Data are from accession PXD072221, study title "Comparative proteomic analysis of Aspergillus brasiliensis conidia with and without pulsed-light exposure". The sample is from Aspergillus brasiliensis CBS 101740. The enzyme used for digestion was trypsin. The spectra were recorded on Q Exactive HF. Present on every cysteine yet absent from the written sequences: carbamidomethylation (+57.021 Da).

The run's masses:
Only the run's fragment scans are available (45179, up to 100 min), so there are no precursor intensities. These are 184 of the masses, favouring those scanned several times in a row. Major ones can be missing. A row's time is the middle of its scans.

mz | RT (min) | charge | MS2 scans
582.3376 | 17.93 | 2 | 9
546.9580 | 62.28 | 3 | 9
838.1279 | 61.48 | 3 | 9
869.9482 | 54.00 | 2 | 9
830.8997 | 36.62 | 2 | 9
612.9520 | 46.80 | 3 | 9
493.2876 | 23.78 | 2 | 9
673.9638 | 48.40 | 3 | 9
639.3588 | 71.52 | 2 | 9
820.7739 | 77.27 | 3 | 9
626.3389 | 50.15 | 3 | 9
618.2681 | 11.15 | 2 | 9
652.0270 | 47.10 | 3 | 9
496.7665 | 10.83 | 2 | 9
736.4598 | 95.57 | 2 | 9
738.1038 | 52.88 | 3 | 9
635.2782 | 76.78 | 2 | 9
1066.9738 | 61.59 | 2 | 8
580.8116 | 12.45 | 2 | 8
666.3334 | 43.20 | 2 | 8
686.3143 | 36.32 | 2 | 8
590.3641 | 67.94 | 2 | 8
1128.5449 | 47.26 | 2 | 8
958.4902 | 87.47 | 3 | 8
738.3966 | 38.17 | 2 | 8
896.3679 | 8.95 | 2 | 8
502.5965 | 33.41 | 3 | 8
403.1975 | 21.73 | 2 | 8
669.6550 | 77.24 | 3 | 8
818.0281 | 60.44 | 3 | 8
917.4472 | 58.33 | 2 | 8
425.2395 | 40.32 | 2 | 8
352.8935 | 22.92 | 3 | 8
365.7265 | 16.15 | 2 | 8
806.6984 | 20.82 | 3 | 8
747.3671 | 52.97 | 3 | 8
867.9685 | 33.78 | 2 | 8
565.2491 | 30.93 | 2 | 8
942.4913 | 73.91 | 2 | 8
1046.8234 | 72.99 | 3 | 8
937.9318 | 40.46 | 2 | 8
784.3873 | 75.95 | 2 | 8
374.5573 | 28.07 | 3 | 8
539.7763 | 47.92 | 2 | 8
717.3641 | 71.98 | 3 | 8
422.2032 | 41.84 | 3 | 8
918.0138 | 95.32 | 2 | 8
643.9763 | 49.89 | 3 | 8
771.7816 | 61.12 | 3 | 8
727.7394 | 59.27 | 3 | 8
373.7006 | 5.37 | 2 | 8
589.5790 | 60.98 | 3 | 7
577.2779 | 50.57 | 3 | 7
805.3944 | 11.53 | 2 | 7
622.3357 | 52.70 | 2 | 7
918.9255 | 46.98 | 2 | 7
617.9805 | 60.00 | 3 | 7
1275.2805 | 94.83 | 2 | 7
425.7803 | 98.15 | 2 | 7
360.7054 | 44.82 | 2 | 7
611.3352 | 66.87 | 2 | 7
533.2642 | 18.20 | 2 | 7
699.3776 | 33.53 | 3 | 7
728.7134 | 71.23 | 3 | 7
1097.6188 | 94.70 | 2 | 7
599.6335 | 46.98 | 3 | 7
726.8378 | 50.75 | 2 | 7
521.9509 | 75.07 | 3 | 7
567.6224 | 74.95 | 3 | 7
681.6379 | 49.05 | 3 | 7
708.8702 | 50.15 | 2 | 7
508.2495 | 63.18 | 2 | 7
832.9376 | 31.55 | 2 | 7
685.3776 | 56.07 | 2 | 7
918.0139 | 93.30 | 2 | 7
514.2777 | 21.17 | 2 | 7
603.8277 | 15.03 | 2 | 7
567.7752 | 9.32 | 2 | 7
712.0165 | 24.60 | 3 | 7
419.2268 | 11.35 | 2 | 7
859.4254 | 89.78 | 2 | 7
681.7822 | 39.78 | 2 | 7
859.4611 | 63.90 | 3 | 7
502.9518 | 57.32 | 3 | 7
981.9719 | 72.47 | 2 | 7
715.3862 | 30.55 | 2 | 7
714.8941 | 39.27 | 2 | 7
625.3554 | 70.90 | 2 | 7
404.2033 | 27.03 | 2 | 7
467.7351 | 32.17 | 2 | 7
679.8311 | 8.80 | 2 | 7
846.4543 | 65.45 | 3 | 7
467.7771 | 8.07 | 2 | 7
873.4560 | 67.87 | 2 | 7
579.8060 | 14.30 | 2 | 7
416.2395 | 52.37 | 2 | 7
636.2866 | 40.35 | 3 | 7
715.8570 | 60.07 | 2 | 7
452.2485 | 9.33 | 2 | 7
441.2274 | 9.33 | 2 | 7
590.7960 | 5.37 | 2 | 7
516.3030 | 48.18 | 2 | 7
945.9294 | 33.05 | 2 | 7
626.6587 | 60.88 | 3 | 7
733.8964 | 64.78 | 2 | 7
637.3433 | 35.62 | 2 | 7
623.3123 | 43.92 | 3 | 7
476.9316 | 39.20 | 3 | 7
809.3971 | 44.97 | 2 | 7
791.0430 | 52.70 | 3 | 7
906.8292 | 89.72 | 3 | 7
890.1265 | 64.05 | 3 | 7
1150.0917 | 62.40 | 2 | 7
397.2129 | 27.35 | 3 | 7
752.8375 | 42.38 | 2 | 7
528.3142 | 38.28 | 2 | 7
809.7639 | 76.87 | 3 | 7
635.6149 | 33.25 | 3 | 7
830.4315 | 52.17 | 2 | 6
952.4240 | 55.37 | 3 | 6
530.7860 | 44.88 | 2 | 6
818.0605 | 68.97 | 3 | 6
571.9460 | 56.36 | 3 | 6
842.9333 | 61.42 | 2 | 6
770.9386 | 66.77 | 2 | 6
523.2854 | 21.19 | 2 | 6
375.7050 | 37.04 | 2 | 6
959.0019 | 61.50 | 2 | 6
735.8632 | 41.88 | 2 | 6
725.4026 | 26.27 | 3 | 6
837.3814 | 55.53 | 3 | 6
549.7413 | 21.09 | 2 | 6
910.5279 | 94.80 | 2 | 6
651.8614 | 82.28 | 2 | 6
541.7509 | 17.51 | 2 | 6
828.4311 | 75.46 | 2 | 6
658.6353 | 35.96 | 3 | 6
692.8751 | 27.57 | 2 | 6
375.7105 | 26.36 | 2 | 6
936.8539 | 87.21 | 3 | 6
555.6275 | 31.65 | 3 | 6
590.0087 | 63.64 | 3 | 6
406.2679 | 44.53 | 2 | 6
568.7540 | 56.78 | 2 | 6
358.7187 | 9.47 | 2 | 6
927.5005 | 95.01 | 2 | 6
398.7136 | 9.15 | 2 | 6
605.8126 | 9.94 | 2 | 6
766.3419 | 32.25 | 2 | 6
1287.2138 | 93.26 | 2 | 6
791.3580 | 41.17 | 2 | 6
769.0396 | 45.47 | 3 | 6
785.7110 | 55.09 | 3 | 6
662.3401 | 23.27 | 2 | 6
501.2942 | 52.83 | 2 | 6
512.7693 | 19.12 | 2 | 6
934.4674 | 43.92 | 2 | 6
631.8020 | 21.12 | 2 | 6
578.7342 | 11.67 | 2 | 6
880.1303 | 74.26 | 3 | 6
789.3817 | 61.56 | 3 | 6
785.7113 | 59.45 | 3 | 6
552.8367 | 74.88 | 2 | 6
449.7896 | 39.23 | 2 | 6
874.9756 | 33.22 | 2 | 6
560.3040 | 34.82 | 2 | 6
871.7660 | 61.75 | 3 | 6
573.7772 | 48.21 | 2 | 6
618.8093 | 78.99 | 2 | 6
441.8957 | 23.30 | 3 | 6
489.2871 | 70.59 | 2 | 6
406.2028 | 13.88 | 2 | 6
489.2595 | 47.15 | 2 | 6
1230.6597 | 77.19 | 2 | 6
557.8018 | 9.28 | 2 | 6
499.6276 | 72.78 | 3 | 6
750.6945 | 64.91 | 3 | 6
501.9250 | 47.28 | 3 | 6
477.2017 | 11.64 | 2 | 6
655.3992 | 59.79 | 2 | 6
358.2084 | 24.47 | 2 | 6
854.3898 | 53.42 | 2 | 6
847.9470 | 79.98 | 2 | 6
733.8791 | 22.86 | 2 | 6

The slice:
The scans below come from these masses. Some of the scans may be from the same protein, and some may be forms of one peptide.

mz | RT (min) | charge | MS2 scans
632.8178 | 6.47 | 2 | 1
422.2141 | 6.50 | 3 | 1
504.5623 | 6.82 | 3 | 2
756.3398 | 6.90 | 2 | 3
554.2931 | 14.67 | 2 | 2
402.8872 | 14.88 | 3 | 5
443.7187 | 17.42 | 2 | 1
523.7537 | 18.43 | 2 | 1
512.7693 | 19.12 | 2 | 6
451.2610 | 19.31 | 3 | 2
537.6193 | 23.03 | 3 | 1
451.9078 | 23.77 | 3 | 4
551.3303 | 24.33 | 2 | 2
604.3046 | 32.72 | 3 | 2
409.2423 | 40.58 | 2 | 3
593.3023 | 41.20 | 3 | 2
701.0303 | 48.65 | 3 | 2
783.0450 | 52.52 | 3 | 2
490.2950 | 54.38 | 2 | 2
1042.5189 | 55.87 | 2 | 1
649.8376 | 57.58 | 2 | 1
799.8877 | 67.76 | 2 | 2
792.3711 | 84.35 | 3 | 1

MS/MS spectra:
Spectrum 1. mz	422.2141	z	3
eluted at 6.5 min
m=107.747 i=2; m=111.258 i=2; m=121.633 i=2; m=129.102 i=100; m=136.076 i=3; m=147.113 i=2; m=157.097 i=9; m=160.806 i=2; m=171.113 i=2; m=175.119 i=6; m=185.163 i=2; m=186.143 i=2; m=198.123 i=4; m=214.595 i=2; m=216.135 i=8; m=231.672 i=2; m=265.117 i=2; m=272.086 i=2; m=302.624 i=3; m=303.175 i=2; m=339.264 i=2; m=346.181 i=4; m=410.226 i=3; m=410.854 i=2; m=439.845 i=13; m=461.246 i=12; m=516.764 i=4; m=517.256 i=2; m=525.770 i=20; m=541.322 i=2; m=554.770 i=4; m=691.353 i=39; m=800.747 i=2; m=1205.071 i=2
Interpreted peaks:
175.12 y1 +R
303.18 y3 +GA
691.35 y6 +PYQ
346.18 y6 2+
410.23 y7 2+ +K
554.77 y10 2+ +DSS
157.10 b2 +GV
129.10 a2
198.12 int. SK-H2O
216.14 int. SK
136.08 Imm-Y
Best candidate: GVDSSKPYQGAR, 90%
From: Protein disulfide-isomerase (ASPBRDRAFT_191653, A0A1L9UUR7)

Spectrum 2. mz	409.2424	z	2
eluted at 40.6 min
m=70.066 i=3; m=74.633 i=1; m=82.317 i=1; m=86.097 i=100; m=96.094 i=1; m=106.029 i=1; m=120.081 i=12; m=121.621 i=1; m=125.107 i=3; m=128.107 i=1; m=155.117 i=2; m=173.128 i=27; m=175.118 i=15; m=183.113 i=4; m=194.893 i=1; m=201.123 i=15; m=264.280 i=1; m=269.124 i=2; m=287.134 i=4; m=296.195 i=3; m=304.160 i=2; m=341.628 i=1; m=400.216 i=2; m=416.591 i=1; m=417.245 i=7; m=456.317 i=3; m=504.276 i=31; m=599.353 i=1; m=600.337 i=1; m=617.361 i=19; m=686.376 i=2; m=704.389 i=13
Interpreted peaks:
175.12 y1 +R
504.28 y4 +TDL
617.36 y5 +L
704.39 y6 +S
201.12 b2 +LS
599.35 y5-H2O
600.34 y5-NH3
686.38 y6-H2O
183.11 b2-H2O
296.20 b3-H2O
173.13 a2
86.10 Imm-L/I
Best candidate: LSLTDLR, 95%
From: Zn(2)-C6 fungal-type domain-containing protein (ASPBRDRAFT_119811, A0A1L9UR27)

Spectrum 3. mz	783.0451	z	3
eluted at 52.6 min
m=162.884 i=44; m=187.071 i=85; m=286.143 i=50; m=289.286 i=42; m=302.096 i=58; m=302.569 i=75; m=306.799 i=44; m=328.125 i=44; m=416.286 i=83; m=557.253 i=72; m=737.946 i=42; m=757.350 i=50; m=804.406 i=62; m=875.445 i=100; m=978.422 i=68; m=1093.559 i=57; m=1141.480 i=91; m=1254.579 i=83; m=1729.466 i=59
Interpreted peaks:
804.41 y8
875.45 y9 +A
1093.56 y11 +FA
978.42 b8
1141.48 b9 +Y
1254.58 b10 +L
302.10 int. DDA
Best candidate: YAETQRDNYLFAATDDAAIAK, 90%
From: Protein disulfide-isomerase (ASPBRDRAFT_191653, A0A1L9UUR7)

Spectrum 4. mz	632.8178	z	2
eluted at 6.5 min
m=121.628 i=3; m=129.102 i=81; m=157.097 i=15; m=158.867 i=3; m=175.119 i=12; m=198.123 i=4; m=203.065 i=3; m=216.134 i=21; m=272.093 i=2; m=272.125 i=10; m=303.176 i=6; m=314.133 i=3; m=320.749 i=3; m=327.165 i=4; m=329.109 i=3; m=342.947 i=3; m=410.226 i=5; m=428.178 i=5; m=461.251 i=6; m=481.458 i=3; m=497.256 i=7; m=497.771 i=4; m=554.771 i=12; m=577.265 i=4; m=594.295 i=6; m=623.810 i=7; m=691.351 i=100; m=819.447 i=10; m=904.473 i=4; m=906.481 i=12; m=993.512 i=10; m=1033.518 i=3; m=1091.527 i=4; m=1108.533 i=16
Same neutral mass as scan 1, at another charge and at about the same time. Shared peaks include that scan's b2, y1, y3, y6, y7 2+ and y10 2+.
Interpreted peaks:
175.12 y1 +R
303.18 y3 +GA
594.30 y5 +YQ
691.35 y6 +P
819.45 y7 +K
410.23 y7 2+
906.48 y8 +S
993.51 y9 +S
497.26 y9 2+
1108.53 y10 +D
554.77 y10 2+
157.10 b2 +GV
272.13 b3 +D
577.27 y5-NH3
428.18 b5-H2O
327.17 b7-H2O 2+
129.10 a2
623.81 prec-H2O 2+
198.12 int. SK-H2O
203.07 int. DS
216.13 int. SK
Best candidate: GVDSSKPYQGAR, 99%
From: Protein disulfide-isomerase (ASPBRDRAFT_191653, A0A1L9UUR7)

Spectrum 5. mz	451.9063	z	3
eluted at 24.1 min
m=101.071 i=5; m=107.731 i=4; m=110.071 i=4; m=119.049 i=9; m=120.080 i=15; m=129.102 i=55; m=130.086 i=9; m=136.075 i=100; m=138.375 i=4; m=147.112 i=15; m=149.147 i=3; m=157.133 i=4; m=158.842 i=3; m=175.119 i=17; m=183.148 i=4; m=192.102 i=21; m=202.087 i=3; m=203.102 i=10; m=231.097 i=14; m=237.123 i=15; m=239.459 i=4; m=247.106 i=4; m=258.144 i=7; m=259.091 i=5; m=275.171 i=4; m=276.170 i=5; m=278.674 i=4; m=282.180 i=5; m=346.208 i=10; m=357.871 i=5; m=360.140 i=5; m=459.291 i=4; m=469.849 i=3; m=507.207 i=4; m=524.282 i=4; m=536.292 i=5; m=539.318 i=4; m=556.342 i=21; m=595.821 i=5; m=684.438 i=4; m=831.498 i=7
Interpreted peaks:
147.11 y1 +K
275.17 y2 +Q
346.21 y3 +A
459.29 y4 +I
556.34 y5 +P
278.67 y5 2+
684.44 y6 +K
831.50 y7 +F
595.82 y10 2+ +TEE
129.10 y1-H2O
130.09 y1-NH3
258.14 y2-NH3
539.32 y5-NH3
536.29 y9-H2O 2+
247.11 b2-H2O
237.12 a2
203.10 int. TE-CO
231.10 int. TE
259.09 int. EE
276.17 int. FK
282.18 int. PIA
360.14 int. TEE
507.21 int. TEEF
101.07 Imm-Q
120.08 Imm-F
136.08 Imm-Y
Best candidate: YTEEFKPIAQK, 99%
From: Protein disulfide-isomerase (ASPBRDRAFT_191653, A0A1L9UUR7)

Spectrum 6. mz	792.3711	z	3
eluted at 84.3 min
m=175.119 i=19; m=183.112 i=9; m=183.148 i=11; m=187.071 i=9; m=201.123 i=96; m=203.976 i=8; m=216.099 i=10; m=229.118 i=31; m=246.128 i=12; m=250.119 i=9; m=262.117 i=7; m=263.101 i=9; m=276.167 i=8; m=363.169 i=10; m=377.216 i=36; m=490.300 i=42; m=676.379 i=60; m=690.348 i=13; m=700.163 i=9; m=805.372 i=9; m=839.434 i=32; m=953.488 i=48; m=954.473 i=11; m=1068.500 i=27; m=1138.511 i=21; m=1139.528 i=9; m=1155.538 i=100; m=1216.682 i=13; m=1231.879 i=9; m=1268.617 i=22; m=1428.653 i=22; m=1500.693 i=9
Interpreted peaks:
175.12 y1 +R
276.17 y2 +T
377.22 y3 +T
490.30 y4 +L
676.38 y5 +W
839.43 y6 +Y
953.49 y7 +N
1068.50 y8 +D
1155.54 y9 +S
1268.62 y10 +I
1428.65 y11 +C
229.12 b2 +DI
690.35 b6
805.37 b7 +D
1138.51 y9-NH3
201.12 a2
187.07 int. DA
216.10 int. TN
363.17 int. FTN
Best candidate: DIFTNVDAACISDNYWLTTR, 99%
From: Peptidase M20 dimerisation domain-containing protein (ASPBRDRAFT_164186, A0A1L9U3D3)

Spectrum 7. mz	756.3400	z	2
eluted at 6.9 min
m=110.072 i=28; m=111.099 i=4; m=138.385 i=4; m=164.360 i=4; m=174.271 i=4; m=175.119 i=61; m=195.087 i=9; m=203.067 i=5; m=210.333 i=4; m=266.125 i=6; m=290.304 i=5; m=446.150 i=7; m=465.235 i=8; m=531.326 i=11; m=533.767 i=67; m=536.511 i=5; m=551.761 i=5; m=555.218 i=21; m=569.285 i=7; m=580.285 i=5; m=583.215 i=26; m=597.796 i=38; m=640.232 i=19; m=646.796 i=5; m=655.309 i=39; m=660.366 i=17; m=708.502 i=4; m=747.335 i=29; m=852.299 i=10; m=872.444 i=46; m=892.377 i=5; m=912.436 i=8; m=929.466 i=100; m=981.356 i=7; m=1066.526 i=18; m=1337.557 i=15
Interpreted peaks:
175.12 y1 +R
531.33 y4 +KLD
660.37 y5 +E
872.44 y7 +PD
929.47 y8 +G
465.24 y8 2+
1066.53 y9 +H
533.77 y9 2+
569.29 y10 2+ +A
597.80 y11 2+ +G
655.31 y12 2+ +D
203.07 b2 +SD
446.15 b5 +DGA
583.22 b6 +H
640.23 b7 +G
981.36 b10 +PDE
1337.56 b13 +KLD
912.44 y8-NH3
646.80 y12-NH3 2+
555.22 a6
747.34 prec-H2O 2+
195.09 int. HG
266.13 int. GAH
110.07 Imm-H
Best candidate: SDDGAHGPDEKLDR, 99%
From: Peptidase M20 dimerisation domain-containing protein (ASPBRDRAFT_164186, A0A1L9U3D3)

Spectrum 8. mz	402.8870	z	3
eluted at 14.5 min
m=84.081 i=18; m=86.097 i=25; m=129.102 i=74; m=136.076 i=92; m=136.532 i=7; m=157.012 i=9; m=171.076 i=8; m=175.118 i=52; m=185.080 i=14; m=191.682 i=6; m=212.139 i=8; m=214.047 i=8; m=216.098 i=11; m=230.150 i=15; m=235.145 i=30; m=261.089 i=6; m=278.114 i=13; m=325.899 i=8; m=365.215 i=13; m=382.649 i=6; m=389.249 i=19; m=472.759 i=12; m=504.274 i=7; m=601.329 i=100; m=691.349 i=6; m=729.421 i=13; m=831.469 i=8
Interpreted peaks:
175.12 y1 +R
389.25 y3 +LT
504.27 y4 +D
601.33 y5 +P
729.42 y6 +K
365.22 y6 2+
472.76 y8 2+ +NT
235.15 a2
212.14 int. TK-H2O
216.10 int. NT
230.15 int. TK
278.11 int. YN
84.08 Imm-K-NH3
86.10 Imm-L/I
136.08 Imm-Y
Best candidate: VYNTKPDLTR, 99%
From: Peptidase M20 dimerisation domain-containing protein (ASPBRDRAFT_164186, A0A1L9U3D3)

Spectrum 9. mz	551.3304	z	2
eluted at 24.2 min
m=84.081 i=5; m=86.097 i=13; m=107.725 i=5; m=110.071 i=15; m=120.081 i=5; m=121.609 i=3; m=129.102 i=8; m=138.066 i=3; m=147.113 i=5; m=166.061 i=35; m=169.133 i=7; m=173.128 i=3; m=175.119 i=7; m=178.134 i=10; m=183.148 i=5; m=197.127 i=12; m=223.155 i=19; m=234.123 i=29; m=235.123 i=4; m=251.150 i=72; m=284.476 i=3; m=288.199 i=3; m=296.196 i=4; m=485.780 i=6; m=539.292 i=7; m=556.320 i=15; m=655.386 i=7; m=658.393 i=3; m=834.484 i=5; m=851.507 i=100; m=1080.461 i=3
Interpreted peaks:
175.12 y1 +R
851.51 y7
251.15 b2 +HI
834.48 y7-NH3
223.16 a2
84.08 Imm-K-NH3
86.10 Imm-L/I
110.07 Imm-H
Best candidate: HIVAKYKSR, 80%
From: Zn(2)-C6 fungal-type domain-containing protein (ASPBRDRAFT_119811, A0A1L9UR27), if the peptide is right

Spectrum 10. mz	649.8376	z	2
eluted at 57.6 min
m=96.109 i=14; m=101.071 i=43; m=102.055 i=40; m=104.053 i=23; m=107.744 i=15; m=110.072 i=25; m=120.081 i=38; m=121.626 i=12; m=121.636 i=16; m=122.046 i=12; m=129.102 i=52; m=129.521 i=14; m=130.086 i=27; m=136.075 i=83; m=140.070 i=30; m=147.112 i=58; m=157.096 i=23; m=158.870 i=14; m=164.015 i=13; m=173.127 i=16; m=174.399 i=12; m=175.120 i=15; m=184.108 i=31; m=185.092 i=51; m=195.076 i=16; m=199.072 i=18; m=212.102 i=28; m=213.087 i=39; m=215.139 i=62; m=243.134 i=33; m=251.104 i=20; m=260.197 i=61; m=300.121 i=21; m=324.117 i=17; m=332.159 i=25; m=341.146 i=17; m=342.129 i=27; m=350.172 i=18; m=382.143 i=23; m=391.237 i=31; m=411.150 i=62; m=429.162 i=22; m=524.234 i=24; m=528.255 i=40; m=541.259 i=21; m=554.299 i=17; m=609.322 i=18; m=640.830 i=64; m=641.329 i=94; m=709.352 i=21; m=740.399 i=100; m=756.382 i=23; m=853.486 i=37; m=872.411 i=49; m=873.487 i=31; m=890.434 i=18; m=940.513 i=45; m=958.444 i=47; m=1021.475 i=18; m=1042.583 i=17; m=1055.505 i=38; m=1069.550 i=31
Interpreted peaks:
147.11 y1 +K
260.20 y2 +I
391.24 y3 +M
554.30 y4 +Y
641.33 y5 +S
740.40 y6 +V
853.49 y7 +I
940.51 y8 +S
1069.55 y9 +E
129.10 y1-H2O
130.09 y1-NH3
212.10 b2-H2O
213.09 b2-NH3
341.15 b3-H2O
342.13 b3-NH3
429.16 b4-NH3
541.26 b5-H2O
890.43 b8-H2O
1021.48 b9-H2O
101.07 a1
640.83 prec-H2O 2+
251.10 int. SY
332.16 int. VSY-H2O
350.17 int. VSY
382.14 int. SYM
102.06 Imm-E
104.05 Imm-M
136.08 Imm-Y
Best candidate: QTESIVSYMIK, 99%
From: Protein disulfide-isomerase (ASPBRDRAFT_191653, A0A1L9UUR7)

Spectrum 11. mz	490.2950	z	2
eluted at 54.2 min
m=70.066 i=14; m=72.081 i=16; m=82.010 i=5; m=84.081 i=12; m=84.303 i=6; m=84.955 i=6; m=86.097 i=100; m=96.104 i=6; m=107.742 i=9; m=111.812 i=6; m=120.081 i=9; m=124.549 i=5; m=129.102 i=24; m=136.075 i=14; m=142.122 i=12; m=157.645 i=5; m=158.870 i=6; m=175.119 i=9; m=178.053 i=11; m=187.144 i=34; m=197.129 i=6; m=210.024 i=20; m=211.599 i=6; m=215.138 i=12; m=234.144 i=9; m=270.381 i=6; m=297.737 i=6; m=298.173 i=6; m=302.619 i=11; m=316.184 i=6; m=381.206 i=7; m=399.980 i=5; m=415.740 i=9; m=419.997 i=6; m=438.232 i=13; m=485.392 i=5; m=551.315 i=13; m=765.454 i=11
Interpreted peaks:
234.14 y2 +SK
381.21 y3 +F
438.23 y4 +G
551.32 y5 +L
765.45 y7 +TL
215.14 b2 +IT
316.18 b3 +T
129.10 y1-H2O
197.13 b2-H2O
298.17 b3-H2O
187.14 a2
84.08 Imm-K-NH3
86.10 Imm-L/I
120.08 Imm-F
Best candidate: ITTLLGFSK, 99%
From: Phenol acid carboxylase (ASPBRDRAFT_199644, A0A1L9U8G7)

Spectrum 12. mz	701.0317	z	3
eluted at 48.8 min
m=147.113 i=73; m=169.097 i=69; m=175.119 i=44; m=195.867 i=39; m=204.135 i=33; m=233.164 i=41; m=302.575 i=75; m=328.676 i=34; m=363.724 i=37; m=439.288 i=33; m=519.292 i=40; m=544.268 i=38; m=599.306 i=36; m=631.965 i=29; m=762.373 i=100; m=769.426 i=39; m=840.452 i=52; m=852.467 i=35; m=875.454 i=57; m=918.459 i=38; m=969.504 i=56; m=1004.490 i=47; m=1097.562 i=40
Interpreted peaks:
147.11 y1 +K
519.29 y4 +SWV
328.68 y5 2+ +H
769.43 y6 +I
969.50 y8 +EA
1097.56 y9 +Q
762.37 b7
875.45 b8 +I
1004.49 b9 +E
Best candidate: KAVYDGQIEQEAIHSWVK, 90%
From: Protein disulfide-isomerase (ASPBRDRAFT_191653, A0A1L9UUR7)

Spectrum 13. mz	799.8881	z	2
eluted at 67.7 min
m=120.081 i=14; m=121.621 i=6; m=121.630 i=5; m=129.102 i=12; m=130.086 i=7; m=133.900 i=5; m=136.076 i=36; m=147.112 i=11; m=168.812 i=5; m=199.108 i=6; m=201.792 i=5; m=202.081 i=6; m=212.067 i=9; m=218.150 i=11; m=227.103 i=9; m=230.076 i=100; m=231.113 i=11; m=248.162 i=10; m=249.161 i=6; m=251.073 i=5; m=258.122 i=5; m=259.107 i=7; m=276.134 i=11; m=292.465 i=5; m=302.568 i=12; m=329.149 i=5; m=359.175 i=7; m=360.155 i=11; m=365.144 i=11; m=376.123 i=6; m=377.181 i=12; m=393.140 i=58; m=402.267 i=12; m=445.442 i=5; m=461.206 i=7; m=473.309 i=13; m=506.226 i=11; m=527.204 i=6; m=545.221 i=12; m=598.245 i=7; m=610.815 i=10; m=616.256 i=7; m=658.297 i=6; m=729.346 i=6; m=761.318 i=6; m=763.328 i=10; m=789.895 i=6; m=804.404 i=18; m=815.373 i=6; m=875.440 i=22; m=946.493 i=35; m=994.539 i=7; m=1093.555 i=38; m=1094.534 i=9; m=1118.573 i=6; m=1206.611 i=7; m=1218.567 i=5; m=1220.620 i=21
Against scan 3, the neutral mass is about 748.35 Da lighter. The peaks in common include scan 3's y8, y9 and y11. Shifted by that mass: that scan's b8 to 230.08 (b2 here), b10 to 506.23 (b4 here).
Interpreted peaks:
147.11 y1 +K
218.15 y2 +A
402.27 y4 +AI
473.31 y5 +A
804.40 y8 +TDD
875.44 y9 +A
946.49 y10 +A
1093.56 y11 +F
230.08 b2 +DN
393.14 b3 +Y
506.23 b4 +L
129.10 y1-H2O
130.09 y1-NH3
212.07 b2-H2O
202.08 a2
365.14 a3
120.08 Imm-F
136.08 Imm-Y
Best candidate: DNYLFAATDDAAIAK, 99%
From: Protein disulfide-isomerase (ASPBRDRAFT_191653, A0A1L9UUR7)

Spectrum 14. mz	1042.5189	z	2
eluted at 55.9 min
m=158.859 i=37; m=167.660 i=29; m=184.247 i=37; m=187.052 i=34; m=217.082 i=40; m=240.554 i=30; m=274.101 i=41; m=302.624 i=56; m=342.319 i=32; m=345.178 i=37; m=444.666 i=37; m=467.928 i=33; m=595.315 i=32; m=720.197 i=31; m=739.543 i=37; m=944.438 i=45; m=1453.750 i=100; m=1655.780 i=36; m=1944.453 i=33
Interpreted peaks:
944.44 y7
1453.75 y12
217.08 b2 +SE
274.10 b3 +G
Best candidate: SEGVEQPSIVLYKDFDEK isolated at M+1, 60%
From: Protein disulfide-isomerase (ASPBRDRAFT_191653, A0A1L9UUR7), if the peptide is right

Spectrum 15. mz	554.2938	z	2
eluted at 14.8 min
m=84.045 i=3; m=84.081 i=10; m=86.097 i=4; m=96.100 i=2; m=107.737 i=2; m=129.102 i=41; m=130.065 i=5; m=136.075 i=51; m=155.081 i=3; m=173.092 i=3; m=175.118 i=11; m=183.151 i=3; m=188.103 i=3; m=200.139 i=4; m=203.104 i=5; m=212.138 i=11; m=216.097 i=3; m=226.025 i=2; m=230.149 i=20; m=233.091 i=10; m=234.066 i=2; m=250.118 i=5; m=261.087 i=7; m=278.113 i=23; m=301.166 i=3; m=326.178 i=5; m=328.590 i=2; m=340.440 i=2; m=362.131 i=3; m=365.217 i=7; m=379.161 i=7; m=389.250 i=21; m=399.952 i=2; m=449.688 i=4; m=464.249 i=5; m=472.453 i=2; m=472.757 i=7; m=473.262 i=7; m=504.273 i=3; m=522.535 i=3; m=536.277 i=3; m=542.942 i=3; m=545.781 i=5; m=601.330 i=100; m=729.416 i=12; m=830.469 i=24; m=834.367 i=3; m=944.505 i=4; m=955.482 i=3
Compared with scan 8, the neutral mass is about 99.07 Da lighter. Recurring here: scan 8's y1, y3, y4, y5, y6, y6 2+ and y8 2+.
Interpreted peaks:
175.12 y1 +R
389.25 y3 +LT
504.27 y4 +D
601.33 y5 +P
301.17 y5 2+
729.42 y6 +K
365.22 y6 2+
830.47 y7 +T
944.51 y8 +N
472.76 y8 2+
278.11 b2 +YN
379.16 b3 +T
464.25 y8-NH3 2+
261.09 b2-NH3
362.13 b3-NH3
250.12 a2
545.78 prec-NH3 2+
188.10 int. NT-CO
212.14 int. TK-H2O
216.10 int. NT
230.15 int. TK
84.08 Imm-K-NH3
86.10 Imm-L/I
136.08 Imm-Y
473.26 y8 2+ iso1
Best candidate: YNTKPDLTR, 99%
From: Peptidase M20 dimerisation domain-containing protein (ASPBRDRAFT_164186, A0A1L9U3D3)

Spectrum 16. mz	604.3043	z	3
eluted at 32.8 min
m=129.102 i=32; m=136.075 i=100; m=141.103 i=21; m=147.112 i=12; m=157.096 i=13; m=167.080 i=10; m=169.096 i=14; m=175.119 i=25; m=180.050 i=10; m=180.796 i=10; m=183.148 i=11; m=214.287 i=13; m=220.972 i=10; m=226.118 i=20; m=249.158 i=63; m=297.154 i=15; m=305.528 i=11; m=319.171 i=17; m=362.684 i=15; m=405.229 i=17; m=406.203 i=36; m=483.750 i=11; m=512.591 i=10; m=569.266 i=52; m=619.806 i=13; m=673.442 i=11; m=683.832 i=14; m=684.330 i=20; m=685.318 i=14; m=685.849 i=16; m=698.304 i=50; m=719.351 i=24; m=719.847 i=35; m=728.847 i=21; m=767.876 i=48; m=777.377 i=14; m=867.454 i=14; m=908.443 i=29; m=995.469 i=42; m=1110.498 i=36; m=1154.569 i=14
Interpreted peaks:
175.12 y1 +R
319.17 y3 +GS
406.20 y4 +S
569.27 y5 +Y
698.30 y6 +E
908.44 y8 +PI
995.47 y9 +S
1110.50 y10 +D
619.81 y11 2+ +K
683.83 y13 2+ +GA
719.35 y14 2+ +A
767.88 y15 2+ +P
249.16 a2
141.10 int. PA-CO
169.10 int. PA
226.12 int. PAG
297.15 int. PAGA
136.08 Imm-Y
684.33 y13 2+ iso1
719.85 y14 2+ iso1
Best candidate: LYPAGAKDSPIEYSGSR, 99%
From: Protein disulfide-isomerase (ASPBRDRAFT_191653, A0A1L9UUR7)

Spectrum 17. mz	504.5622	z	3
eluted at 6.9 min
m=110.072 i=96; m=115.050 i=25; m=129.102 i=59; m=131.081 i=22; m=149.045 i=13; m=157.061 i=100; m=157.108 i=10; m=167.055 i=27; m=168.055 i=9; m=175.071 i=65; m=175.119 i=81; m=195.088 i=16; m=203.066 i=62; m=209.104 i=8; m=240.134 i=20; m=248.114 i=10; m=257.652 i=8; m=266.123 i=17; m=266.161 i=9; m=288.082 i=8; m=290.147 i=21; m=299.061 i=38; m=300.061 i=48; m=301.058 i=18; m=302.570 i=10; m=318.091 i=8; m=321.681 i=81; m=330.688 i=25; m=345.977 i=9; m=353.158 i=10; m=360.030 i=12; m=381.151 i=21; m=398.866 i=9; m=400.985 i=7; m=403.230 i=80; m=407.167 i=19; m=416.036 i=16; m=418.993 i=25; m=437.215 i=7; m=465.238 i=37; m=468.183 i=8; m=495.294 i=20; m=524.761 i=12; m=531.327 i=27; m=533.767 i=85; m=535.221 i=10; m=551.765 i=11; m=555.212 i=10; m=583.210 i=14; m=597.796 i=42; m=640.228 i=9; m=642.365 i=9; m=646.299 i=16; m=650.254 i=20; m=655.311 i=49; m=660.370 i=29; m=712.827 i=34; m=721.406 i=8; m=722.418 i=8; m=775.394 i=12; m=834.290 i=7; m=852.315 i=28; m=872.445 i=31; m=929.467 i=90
Same neutral mass as scan 7, in a different charge state and at about the same time. The peaks in common include that scan's y4, y5, y7, y8, y8 2+, y9 2+, y11 2+ and y12 2+.
Interpreted peaks:
175.12 y1 +R
290.15 y2 +D
403.23 y3 +L
531.33 y4 +K
660.37 y5 +E
330.69 y5 2+
775.39 y6 +D
872.45 y7 +P
929.47 y8 +G
465.24 y8 2+
533.77 y9 2+ +H
597.80 y11 2+ +GA
398.87 y11 3+
655.31 y12 2+ +D
712.83 y13 2+ +D
203.07 b2 +SD
318.09 b3 +D
583.21 b6 +GAH
640.23 b7 +G
852.32 b9 +PD
157.11 y1-H2O
257.65 y4-NH3 2+
321.68 y5-H2O 2+
524.76 y9-H2O 2+
646.30 y12-H2O 2+
175.07 a2
555.21 a6
195.09 int. HG
209.10 int. AH
266.12 int. GAH
288.08 int. DDG
381.15 int. DGAH
407.17 int. HGPD
110.07 Imm-H
Best candidate: SDDGAHGPDEKLDR, 99%
From: Peptidase M20 dimerisation domain-containing protein (ASPBRDRAFT_164186, A0A1L9U3D3)

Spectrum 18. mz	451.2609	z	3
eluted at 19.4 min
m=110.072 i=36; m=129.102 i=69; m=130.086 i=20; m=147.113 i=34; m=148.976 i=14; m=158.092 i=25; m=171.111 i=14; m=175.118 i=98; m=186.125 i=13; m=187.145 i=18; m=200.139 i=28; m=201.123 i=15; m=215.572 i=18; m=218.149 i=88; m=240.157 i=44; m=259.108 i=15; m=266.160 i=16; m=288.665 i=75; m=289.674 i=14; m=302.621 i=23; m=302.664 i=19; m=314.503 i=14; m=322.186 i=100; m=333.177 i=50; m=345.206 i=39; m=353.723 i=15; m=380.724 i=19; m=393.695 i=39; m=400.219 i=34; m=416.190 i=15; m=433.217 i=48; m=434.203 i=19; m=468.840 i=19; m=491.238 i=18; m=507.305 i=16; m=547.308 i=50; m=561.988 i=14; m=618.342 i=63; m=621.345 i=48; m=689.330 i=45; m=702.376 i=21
Interpreted peaks:
147.11 y1 +K
218.15 y2 +A
333.18 y3 +D
547.31 y5 +TI
618.34 y6 +A
266.16 b2 +HK
507.31 b5 +GAI
621.35 b6 +N
129.10 y1-H2O
130.09 y1-NH3
200.14 y2-H2O
201.12 y2-NH3
302.66 b6-NH3 2+
400.22 int. NIAT
110.07 Imm-H
Best candidate: HKGAINIATIDAK, 99%
From: Protein disulfide-isomerase (ASPBRDRAFT_191653, A0A1L9UUR7)

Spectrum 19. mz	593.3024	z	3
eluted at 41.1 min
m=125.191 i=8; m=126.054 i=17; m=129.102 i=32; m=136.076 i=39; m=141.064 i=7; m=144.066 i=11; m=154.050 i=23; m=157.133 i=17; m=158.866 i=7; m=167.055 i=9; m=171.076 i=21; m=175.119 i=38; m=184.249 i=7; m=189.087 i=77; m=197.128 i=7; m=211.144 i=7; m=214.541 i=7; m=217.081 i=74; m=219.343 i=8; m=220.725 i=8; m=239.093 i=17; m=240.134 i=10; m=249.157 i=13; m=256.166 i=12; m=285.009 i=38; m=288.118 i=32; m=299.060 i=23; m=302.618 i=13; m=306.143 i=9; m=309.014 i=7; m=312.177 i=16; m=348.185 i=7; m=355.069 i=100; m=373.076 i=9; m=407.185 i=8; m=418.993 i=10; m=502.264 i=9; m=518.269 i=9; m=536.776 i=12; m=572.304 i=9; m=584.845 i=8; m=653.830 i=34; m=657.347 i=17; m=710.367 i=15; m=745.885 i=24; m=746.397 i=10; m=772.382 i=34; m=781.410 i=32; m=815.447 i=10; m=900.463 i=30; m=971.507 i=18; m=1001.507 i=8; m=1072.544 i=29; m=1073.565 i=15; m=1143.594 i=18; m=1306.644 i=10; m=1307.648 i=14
Interpreted peaks:
175.12 y1 +R
312.18 y2 +H
657.35 y5 +TLM
772.38 y6 +D
900.46 y7 +K
971.51 y8 +A
1072.54 y9 +T
536.78 y9 2+
1143.59 y10 +A
572.30 y10 2+
1306.64 y11 +Y
653.83 y11 2+
710.37 y12 2+ +I
745.89 y13 2+ +A
781.41 y14 2+ +A
217.08 b2 +SE
288.12 b3 +A
189.09 a2
256.17 int. AAI
136.08 Imm-Y
1307.65 y11 iso1
Best candidate: SEAAIYATAKDTLMHR, 99%
From: Peptidase M20 dimerisation domain-containing protein (ASPBRDRAFT_164186, A0A1L9U3D3)

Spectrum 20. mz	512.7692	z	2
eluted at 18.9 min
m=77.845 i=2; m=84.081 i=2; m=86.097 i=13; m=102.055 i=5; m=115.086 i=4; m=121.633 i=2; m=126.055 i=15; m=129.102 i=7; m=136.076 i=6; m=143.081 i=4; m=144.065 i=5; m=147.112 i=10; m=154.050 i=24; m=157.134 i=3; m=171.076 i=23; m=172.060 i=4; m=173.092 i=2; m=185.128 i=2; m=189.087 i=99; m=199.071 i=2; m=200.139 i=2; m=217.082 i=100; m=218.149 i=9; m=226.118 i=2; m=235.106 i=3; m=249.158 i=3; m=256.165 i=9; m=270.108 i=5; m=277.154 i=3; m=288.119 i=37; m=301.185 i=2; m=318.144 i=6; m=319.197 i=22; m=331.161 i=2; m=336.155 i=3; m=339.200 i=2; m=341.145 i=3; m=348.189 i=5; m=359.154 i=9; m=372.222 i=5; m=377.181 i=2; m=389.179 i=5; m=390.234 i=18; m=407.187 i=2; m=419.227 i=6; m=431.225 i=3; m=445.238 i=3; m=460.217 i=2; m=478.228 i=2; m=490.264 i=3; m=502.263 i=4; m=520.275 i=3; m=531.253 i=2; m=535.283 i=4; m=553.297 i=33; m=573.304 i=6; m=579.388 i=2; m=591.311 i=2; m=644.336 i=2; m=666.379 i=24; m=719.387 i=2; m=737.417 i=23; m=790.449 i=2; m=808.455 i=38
Relative to scan 19, this peptide measures about 753.36 Da lighter. The peaks in common include that scan's b2 and b3. Shifted by that mass, divided by the ion's charge: scan 19's y8 to 218.15 (y2 here), y10 to 390.23 (y4 here), y11 to 553.30 (y5 here), y11 2+ to 277.15 (y5 2+ here).
Interpreted peaks:
147.11 y1 +K
218.15 y2 +A
319.20 y3 +T
390.23 y4 +A
553.30 y5 +Y
277.15 y5 2+
666.38 y6 +I
737.42 y7 +A
808.46 y8 +A
217.08 b2 +SE
288.12 b3 +A
359.15 b4 +A
129.10 y1-H2O
200.14 y2-H2O
301.19 y3-H2O
372.22 y4-H2O
535.28 y5-H2O
790.45 y8-H2O
199.07 b2-H2O
270.11 b3-H2O
341.15 b4-H2O
189.09 a2
331.16 a4
115.09 int. AA-CO
143.08 int. AA
157.13 int. AI-CO
173.09 int. AT
185.13 int. AI
235.11 int. YA
256.17 int. AAI
318.14 int. YAT-H2O
336.16 int. YAT
348.19 int. AIY
419.23 int. AAIY
84.08 Imm-K-NH3
86.10 Imm-L/I
102.06 Imm-E
136.08 Imm-Y
Best candidate: SEAAIYATAK, 99%
From: Peptidase M20 dimerisation domain-containing protein (ASPBRDRAFT_164186, A0A1L9U3D3)

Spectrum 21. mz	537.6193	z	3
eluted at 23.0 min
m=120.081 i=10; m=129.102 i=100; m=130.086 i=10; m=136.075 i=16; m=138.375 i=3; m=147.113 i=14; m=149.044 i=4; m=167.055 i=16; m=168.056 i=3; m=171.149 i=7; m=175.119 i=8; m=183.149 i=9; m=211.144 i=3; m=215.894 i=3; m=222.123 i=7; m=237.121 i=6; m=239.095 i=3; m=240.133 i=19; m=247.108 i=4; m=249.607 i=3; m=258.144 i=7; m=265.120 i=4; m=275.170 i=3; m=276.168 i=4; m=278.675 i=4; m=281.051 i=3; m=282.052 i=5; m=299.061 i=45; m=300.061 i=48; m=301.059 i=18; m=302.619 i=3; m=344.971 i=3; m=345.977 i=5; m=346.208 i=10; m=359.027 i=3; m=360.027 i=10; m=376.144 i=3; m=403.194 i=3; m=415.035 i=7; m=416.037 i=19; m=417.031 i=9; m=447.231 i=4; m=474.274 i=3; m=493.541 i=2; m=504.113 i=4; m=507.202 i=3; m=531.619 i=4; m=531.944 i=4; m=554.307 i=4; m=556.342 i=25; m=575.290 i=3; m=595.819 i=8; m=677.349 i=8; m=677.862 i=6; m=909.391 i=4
Against scan 5, this peptide measures about 257.14 Da heavier. The peaks in common include scan 5's y1, y2, y3, y5, y5 2+ and y10 2+.
Interpreted peaks:
147.11 y1 +K
275.17 y2 +Q
346.21 y3 +A
556.34 y5 +PI
278.68 y5 2+
595.82 y10 2+
677.35 y11 2+ +Y
258.14 b2 +EK
129.10 y1-H2O
130.09 y1-NH3
240.13 b2-H2O
403.19 b3-H2O
909.39 b7-H2O
531.62 prec-H2O 3+
531.94 prec-NH3 3+
507.20 int. TEEF
120.08 Imm-F
136.08 Imm-Y
Best candidate: EKYTEEFKPIAQK, 99%
From: Protein disulfide-isomerase (ASPBRDRAFT_191653, A0A1L9UUR7)

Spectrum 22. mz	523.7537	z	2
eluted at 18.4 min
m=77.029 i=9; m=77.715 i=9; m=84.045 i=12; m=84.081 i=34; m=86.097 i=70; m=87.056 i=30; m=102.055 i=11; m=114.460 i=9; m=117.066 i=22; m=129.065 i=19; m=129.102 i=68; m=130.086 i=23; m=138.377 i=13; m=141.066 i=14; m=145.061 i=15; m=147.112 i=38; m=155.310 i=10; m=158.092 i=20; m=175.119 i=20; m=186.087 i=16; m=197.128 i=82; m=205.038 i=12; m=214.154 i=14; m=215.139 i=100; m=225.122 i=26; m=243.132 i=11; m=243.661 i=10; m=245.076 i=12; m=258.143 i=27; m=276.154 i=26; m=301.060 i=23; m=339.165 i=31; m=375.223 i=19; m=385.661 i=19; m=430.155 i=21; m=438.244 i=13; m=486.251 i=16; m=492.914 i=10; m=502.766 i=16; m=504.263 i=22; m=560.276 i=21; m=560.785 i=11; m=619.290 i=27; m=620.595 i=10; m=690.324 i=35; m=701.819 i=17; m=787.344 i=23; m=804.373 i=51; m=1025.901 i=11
Interpreted peaks:
147.11 y1 +K
276.15 y2 +E
375.22 y3 +V
504.26 y4 +E
619.29 y5 +D
690.32 y6 +A
804.37 y7 +N
243.13 b2 +EL
129.10 y1-H2O
130.09 y1-NH3
258.14 y2-H2O
486.25 y4-H2O
787.34 y7-NH3
225.12 b2-H2O
339.17 b3-H2O
102.06 a1
215.14 a2
158.09 int. NA-CO
186.09 int. NA
245.08 int. DE
430.16 int. NADE
84.05 Imm-E-H2O
84.08 Imm-K-NH3
86.10 Imm-L/I
87.06 Imm-N
Best candidate: ELNADEVEK, 99%
From: Protein disulfide-isomerase (ASPBRDRAFT_191653, A0A1L9UUR7)

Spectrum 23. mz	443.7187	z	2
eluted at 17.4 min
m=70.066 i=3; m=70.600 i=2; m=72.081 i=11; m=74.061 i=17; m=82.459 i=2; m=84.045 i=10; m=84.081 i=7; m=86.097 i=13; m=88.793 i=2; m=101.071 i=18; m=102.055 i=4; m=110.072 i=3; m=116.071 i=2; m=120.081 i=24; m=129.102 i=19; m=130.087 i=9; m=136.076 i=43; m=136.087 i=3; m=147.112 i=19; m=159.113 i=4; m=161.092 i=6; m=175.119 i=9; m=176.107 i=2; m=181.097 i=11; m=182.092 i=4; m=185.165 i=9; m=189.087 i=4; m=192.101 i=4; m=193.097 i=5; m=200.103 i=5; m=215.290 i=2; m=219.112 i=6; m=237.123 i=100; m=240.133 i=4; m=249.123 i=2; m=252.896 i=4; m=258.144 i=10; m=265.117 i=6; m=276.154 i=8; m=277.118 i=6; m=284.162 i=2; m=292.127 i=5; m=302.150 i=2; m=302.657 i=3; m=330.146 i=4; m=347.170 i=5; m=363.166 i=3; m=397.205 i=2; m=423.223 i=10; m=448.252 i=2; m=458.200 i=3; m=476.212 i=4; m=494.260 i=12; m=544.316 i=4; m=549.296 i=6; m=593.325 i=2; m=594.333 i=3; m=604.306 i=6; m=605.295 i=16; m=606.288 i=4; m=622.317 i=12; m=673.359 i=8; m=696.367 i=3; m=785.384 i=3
Interpreted peaks:
147.11 y1 +K
276.15 y2 +E
423.22 y3 +F
494.26 y4 +A
622.32 y5 +Q
785.38 y6 +Y
265.12 b2 +TY
129.10 y1-H2O
130.09 y1-NH3
258.14 y2-H2O
604.31 y5-H2O
605.30 y5-NH3
302.66 y5-H2O 2+
74.06 a1
237.12 a2
200.10 int. QA
219.11 int. AF
249.12 int. FE-CO
277.12 int. FE
292.13 int. YQ
347.17 int. QAF
363.17 int. YQA
476.21 int. QAFE
84.05 Imm-E-H2O
84.08 Imm-K-NH3
101.07 Imm-Q
102.06 Imm-E
120.08 Imm-F
136.08 Imm-Y
Best candidate: TYQAFEK, 99%
From: Protein disulfide-isomerase (ASPBRDRAFT_191653, A0A1L9UUR7)

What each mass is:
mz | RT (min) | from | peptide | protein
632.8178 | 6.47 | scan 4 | GVDSSKPYQGAR | Protein disulfide-isomerase (A0A1L9UUR7)
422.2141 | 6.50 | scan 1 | GVDSSKPYQGAR | Protein disulfide-isomerase (A0A1L9UUR7)
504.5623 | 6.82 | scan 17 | SDDGAHGPDEKLDR | Peptidase M20 dimerisation domain-containing protein (A0A1L9U3D3)
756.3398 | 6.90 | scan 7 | SDDGAHGPDEKLDR | Peptidase M20 dimerisation domain-containing protein (A0A1L9U3D3)
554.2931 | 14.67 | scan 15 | YNTKPDLTR | Peptidase M20 dimerisation domain-containing protein (A0A1L9U3D3)
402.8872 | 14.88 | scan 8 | VYNTKPDLTR | Peptidase M20 dimerisation domain-containing protein (A0A1L9U3D3)
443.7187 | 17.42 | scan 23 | TYQAFEK | Protein disulfide-isomerase (A0A1L9UUR7)
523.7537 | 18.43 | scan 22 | ELNADEVEK | Protein disulfide-isomerase (A0A1L9UUR7)
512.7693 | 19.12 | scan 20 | SEAAIYATAK | Peptidase M20 dimerisation domain-containing protein (A0A1L9U3D3)
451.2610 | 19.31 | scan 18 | HKGAINIATIDAK | Protein disulfide-isomerase (A0A1L9UUR7)
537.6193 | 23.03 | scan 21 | EKYTEEFKPIAQK | Protein disulfide-isomerase (A0A1L9UUR7)
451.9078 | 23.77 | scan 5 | YTEEFKPIAQK | Protein disulfide-isomerase (A0A1L9UUR7)
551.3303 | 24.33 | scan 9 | HIVAKYKSR (uncertain) | Zn(2)-C6 fungal-type domain-containing protein (A0A1L9UR27), if the peptide is right
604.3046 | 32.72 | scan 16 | LYPAGAKDSPIEYSGSR | Protein disulfide-isomerase (A0A1L9UUR7)
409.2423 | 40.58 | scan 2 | LSLTDLR | Zn(2)-C6 fungal-type domain-containing protein (A0A1L9UR27)
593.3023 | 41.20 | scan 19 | SEAAIYATAKDTLMHR | Peptidase M20 dimerisation domain-containing protein (A0A1L9U3D3)
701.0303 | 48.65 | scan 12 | KAVYDGQIEQEAIHSWVK | Protein disulfide-isomerase (A0A1L9UUR7)
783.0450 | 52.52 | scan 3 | YAETQRDNYLFAATDDAAIAK | Protein disulfide-isomerase (A0A1L9UUR7)
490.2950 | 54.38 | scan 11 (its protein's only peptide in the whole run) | ITTLLGFSK | Phenol acid carboxylase (A0A1L9U8G7) (rests on one peptide)
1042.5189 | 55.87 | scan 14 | SEGVEQPSIVLYKDFDEK isolated at M+1 (uncertain) | Protein disulfide-isomerase (A0A1L9UUR7), if the peptide is right
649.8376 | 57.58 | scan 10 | QTESIVSYMIK | Protein disulfide-isomerase (A0A1L9UUR7)
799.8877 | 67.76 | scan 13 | DNYLFAATDDAAIAK | Protein disulfide-isomerase (A0A1L9UUR7)
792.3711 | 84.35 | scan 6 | DIFTNVDAACISDNYWLTTR | Peptidase M20 dimerisation domain-containing protein (A0A1L9U3D3)

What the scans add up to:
- Scans 1, 3, 4, 5, 10, 12, 13, 16, 18, 21, 22 and 23: 11 peptides of Protein disulfide-isomerase (ASPBRDRAFT_191653, A0A1L9UUR7). These scans cover residues 106-128, 164-191, 210-227, 264-289, 326-334 and 440-456 of its 515 residues. Scan 14 may belong here too.
- Scans 6, 7, 8, 15, 17, 19 and 20: 6 peptides of Peptidase M20 dimerisation domain-containing protein (ASPBRDRAFT_164186, A0A1L9U3D3). These scans cover residues 143-162, 260-275, 372-381 and 410-423 of its 443 residues.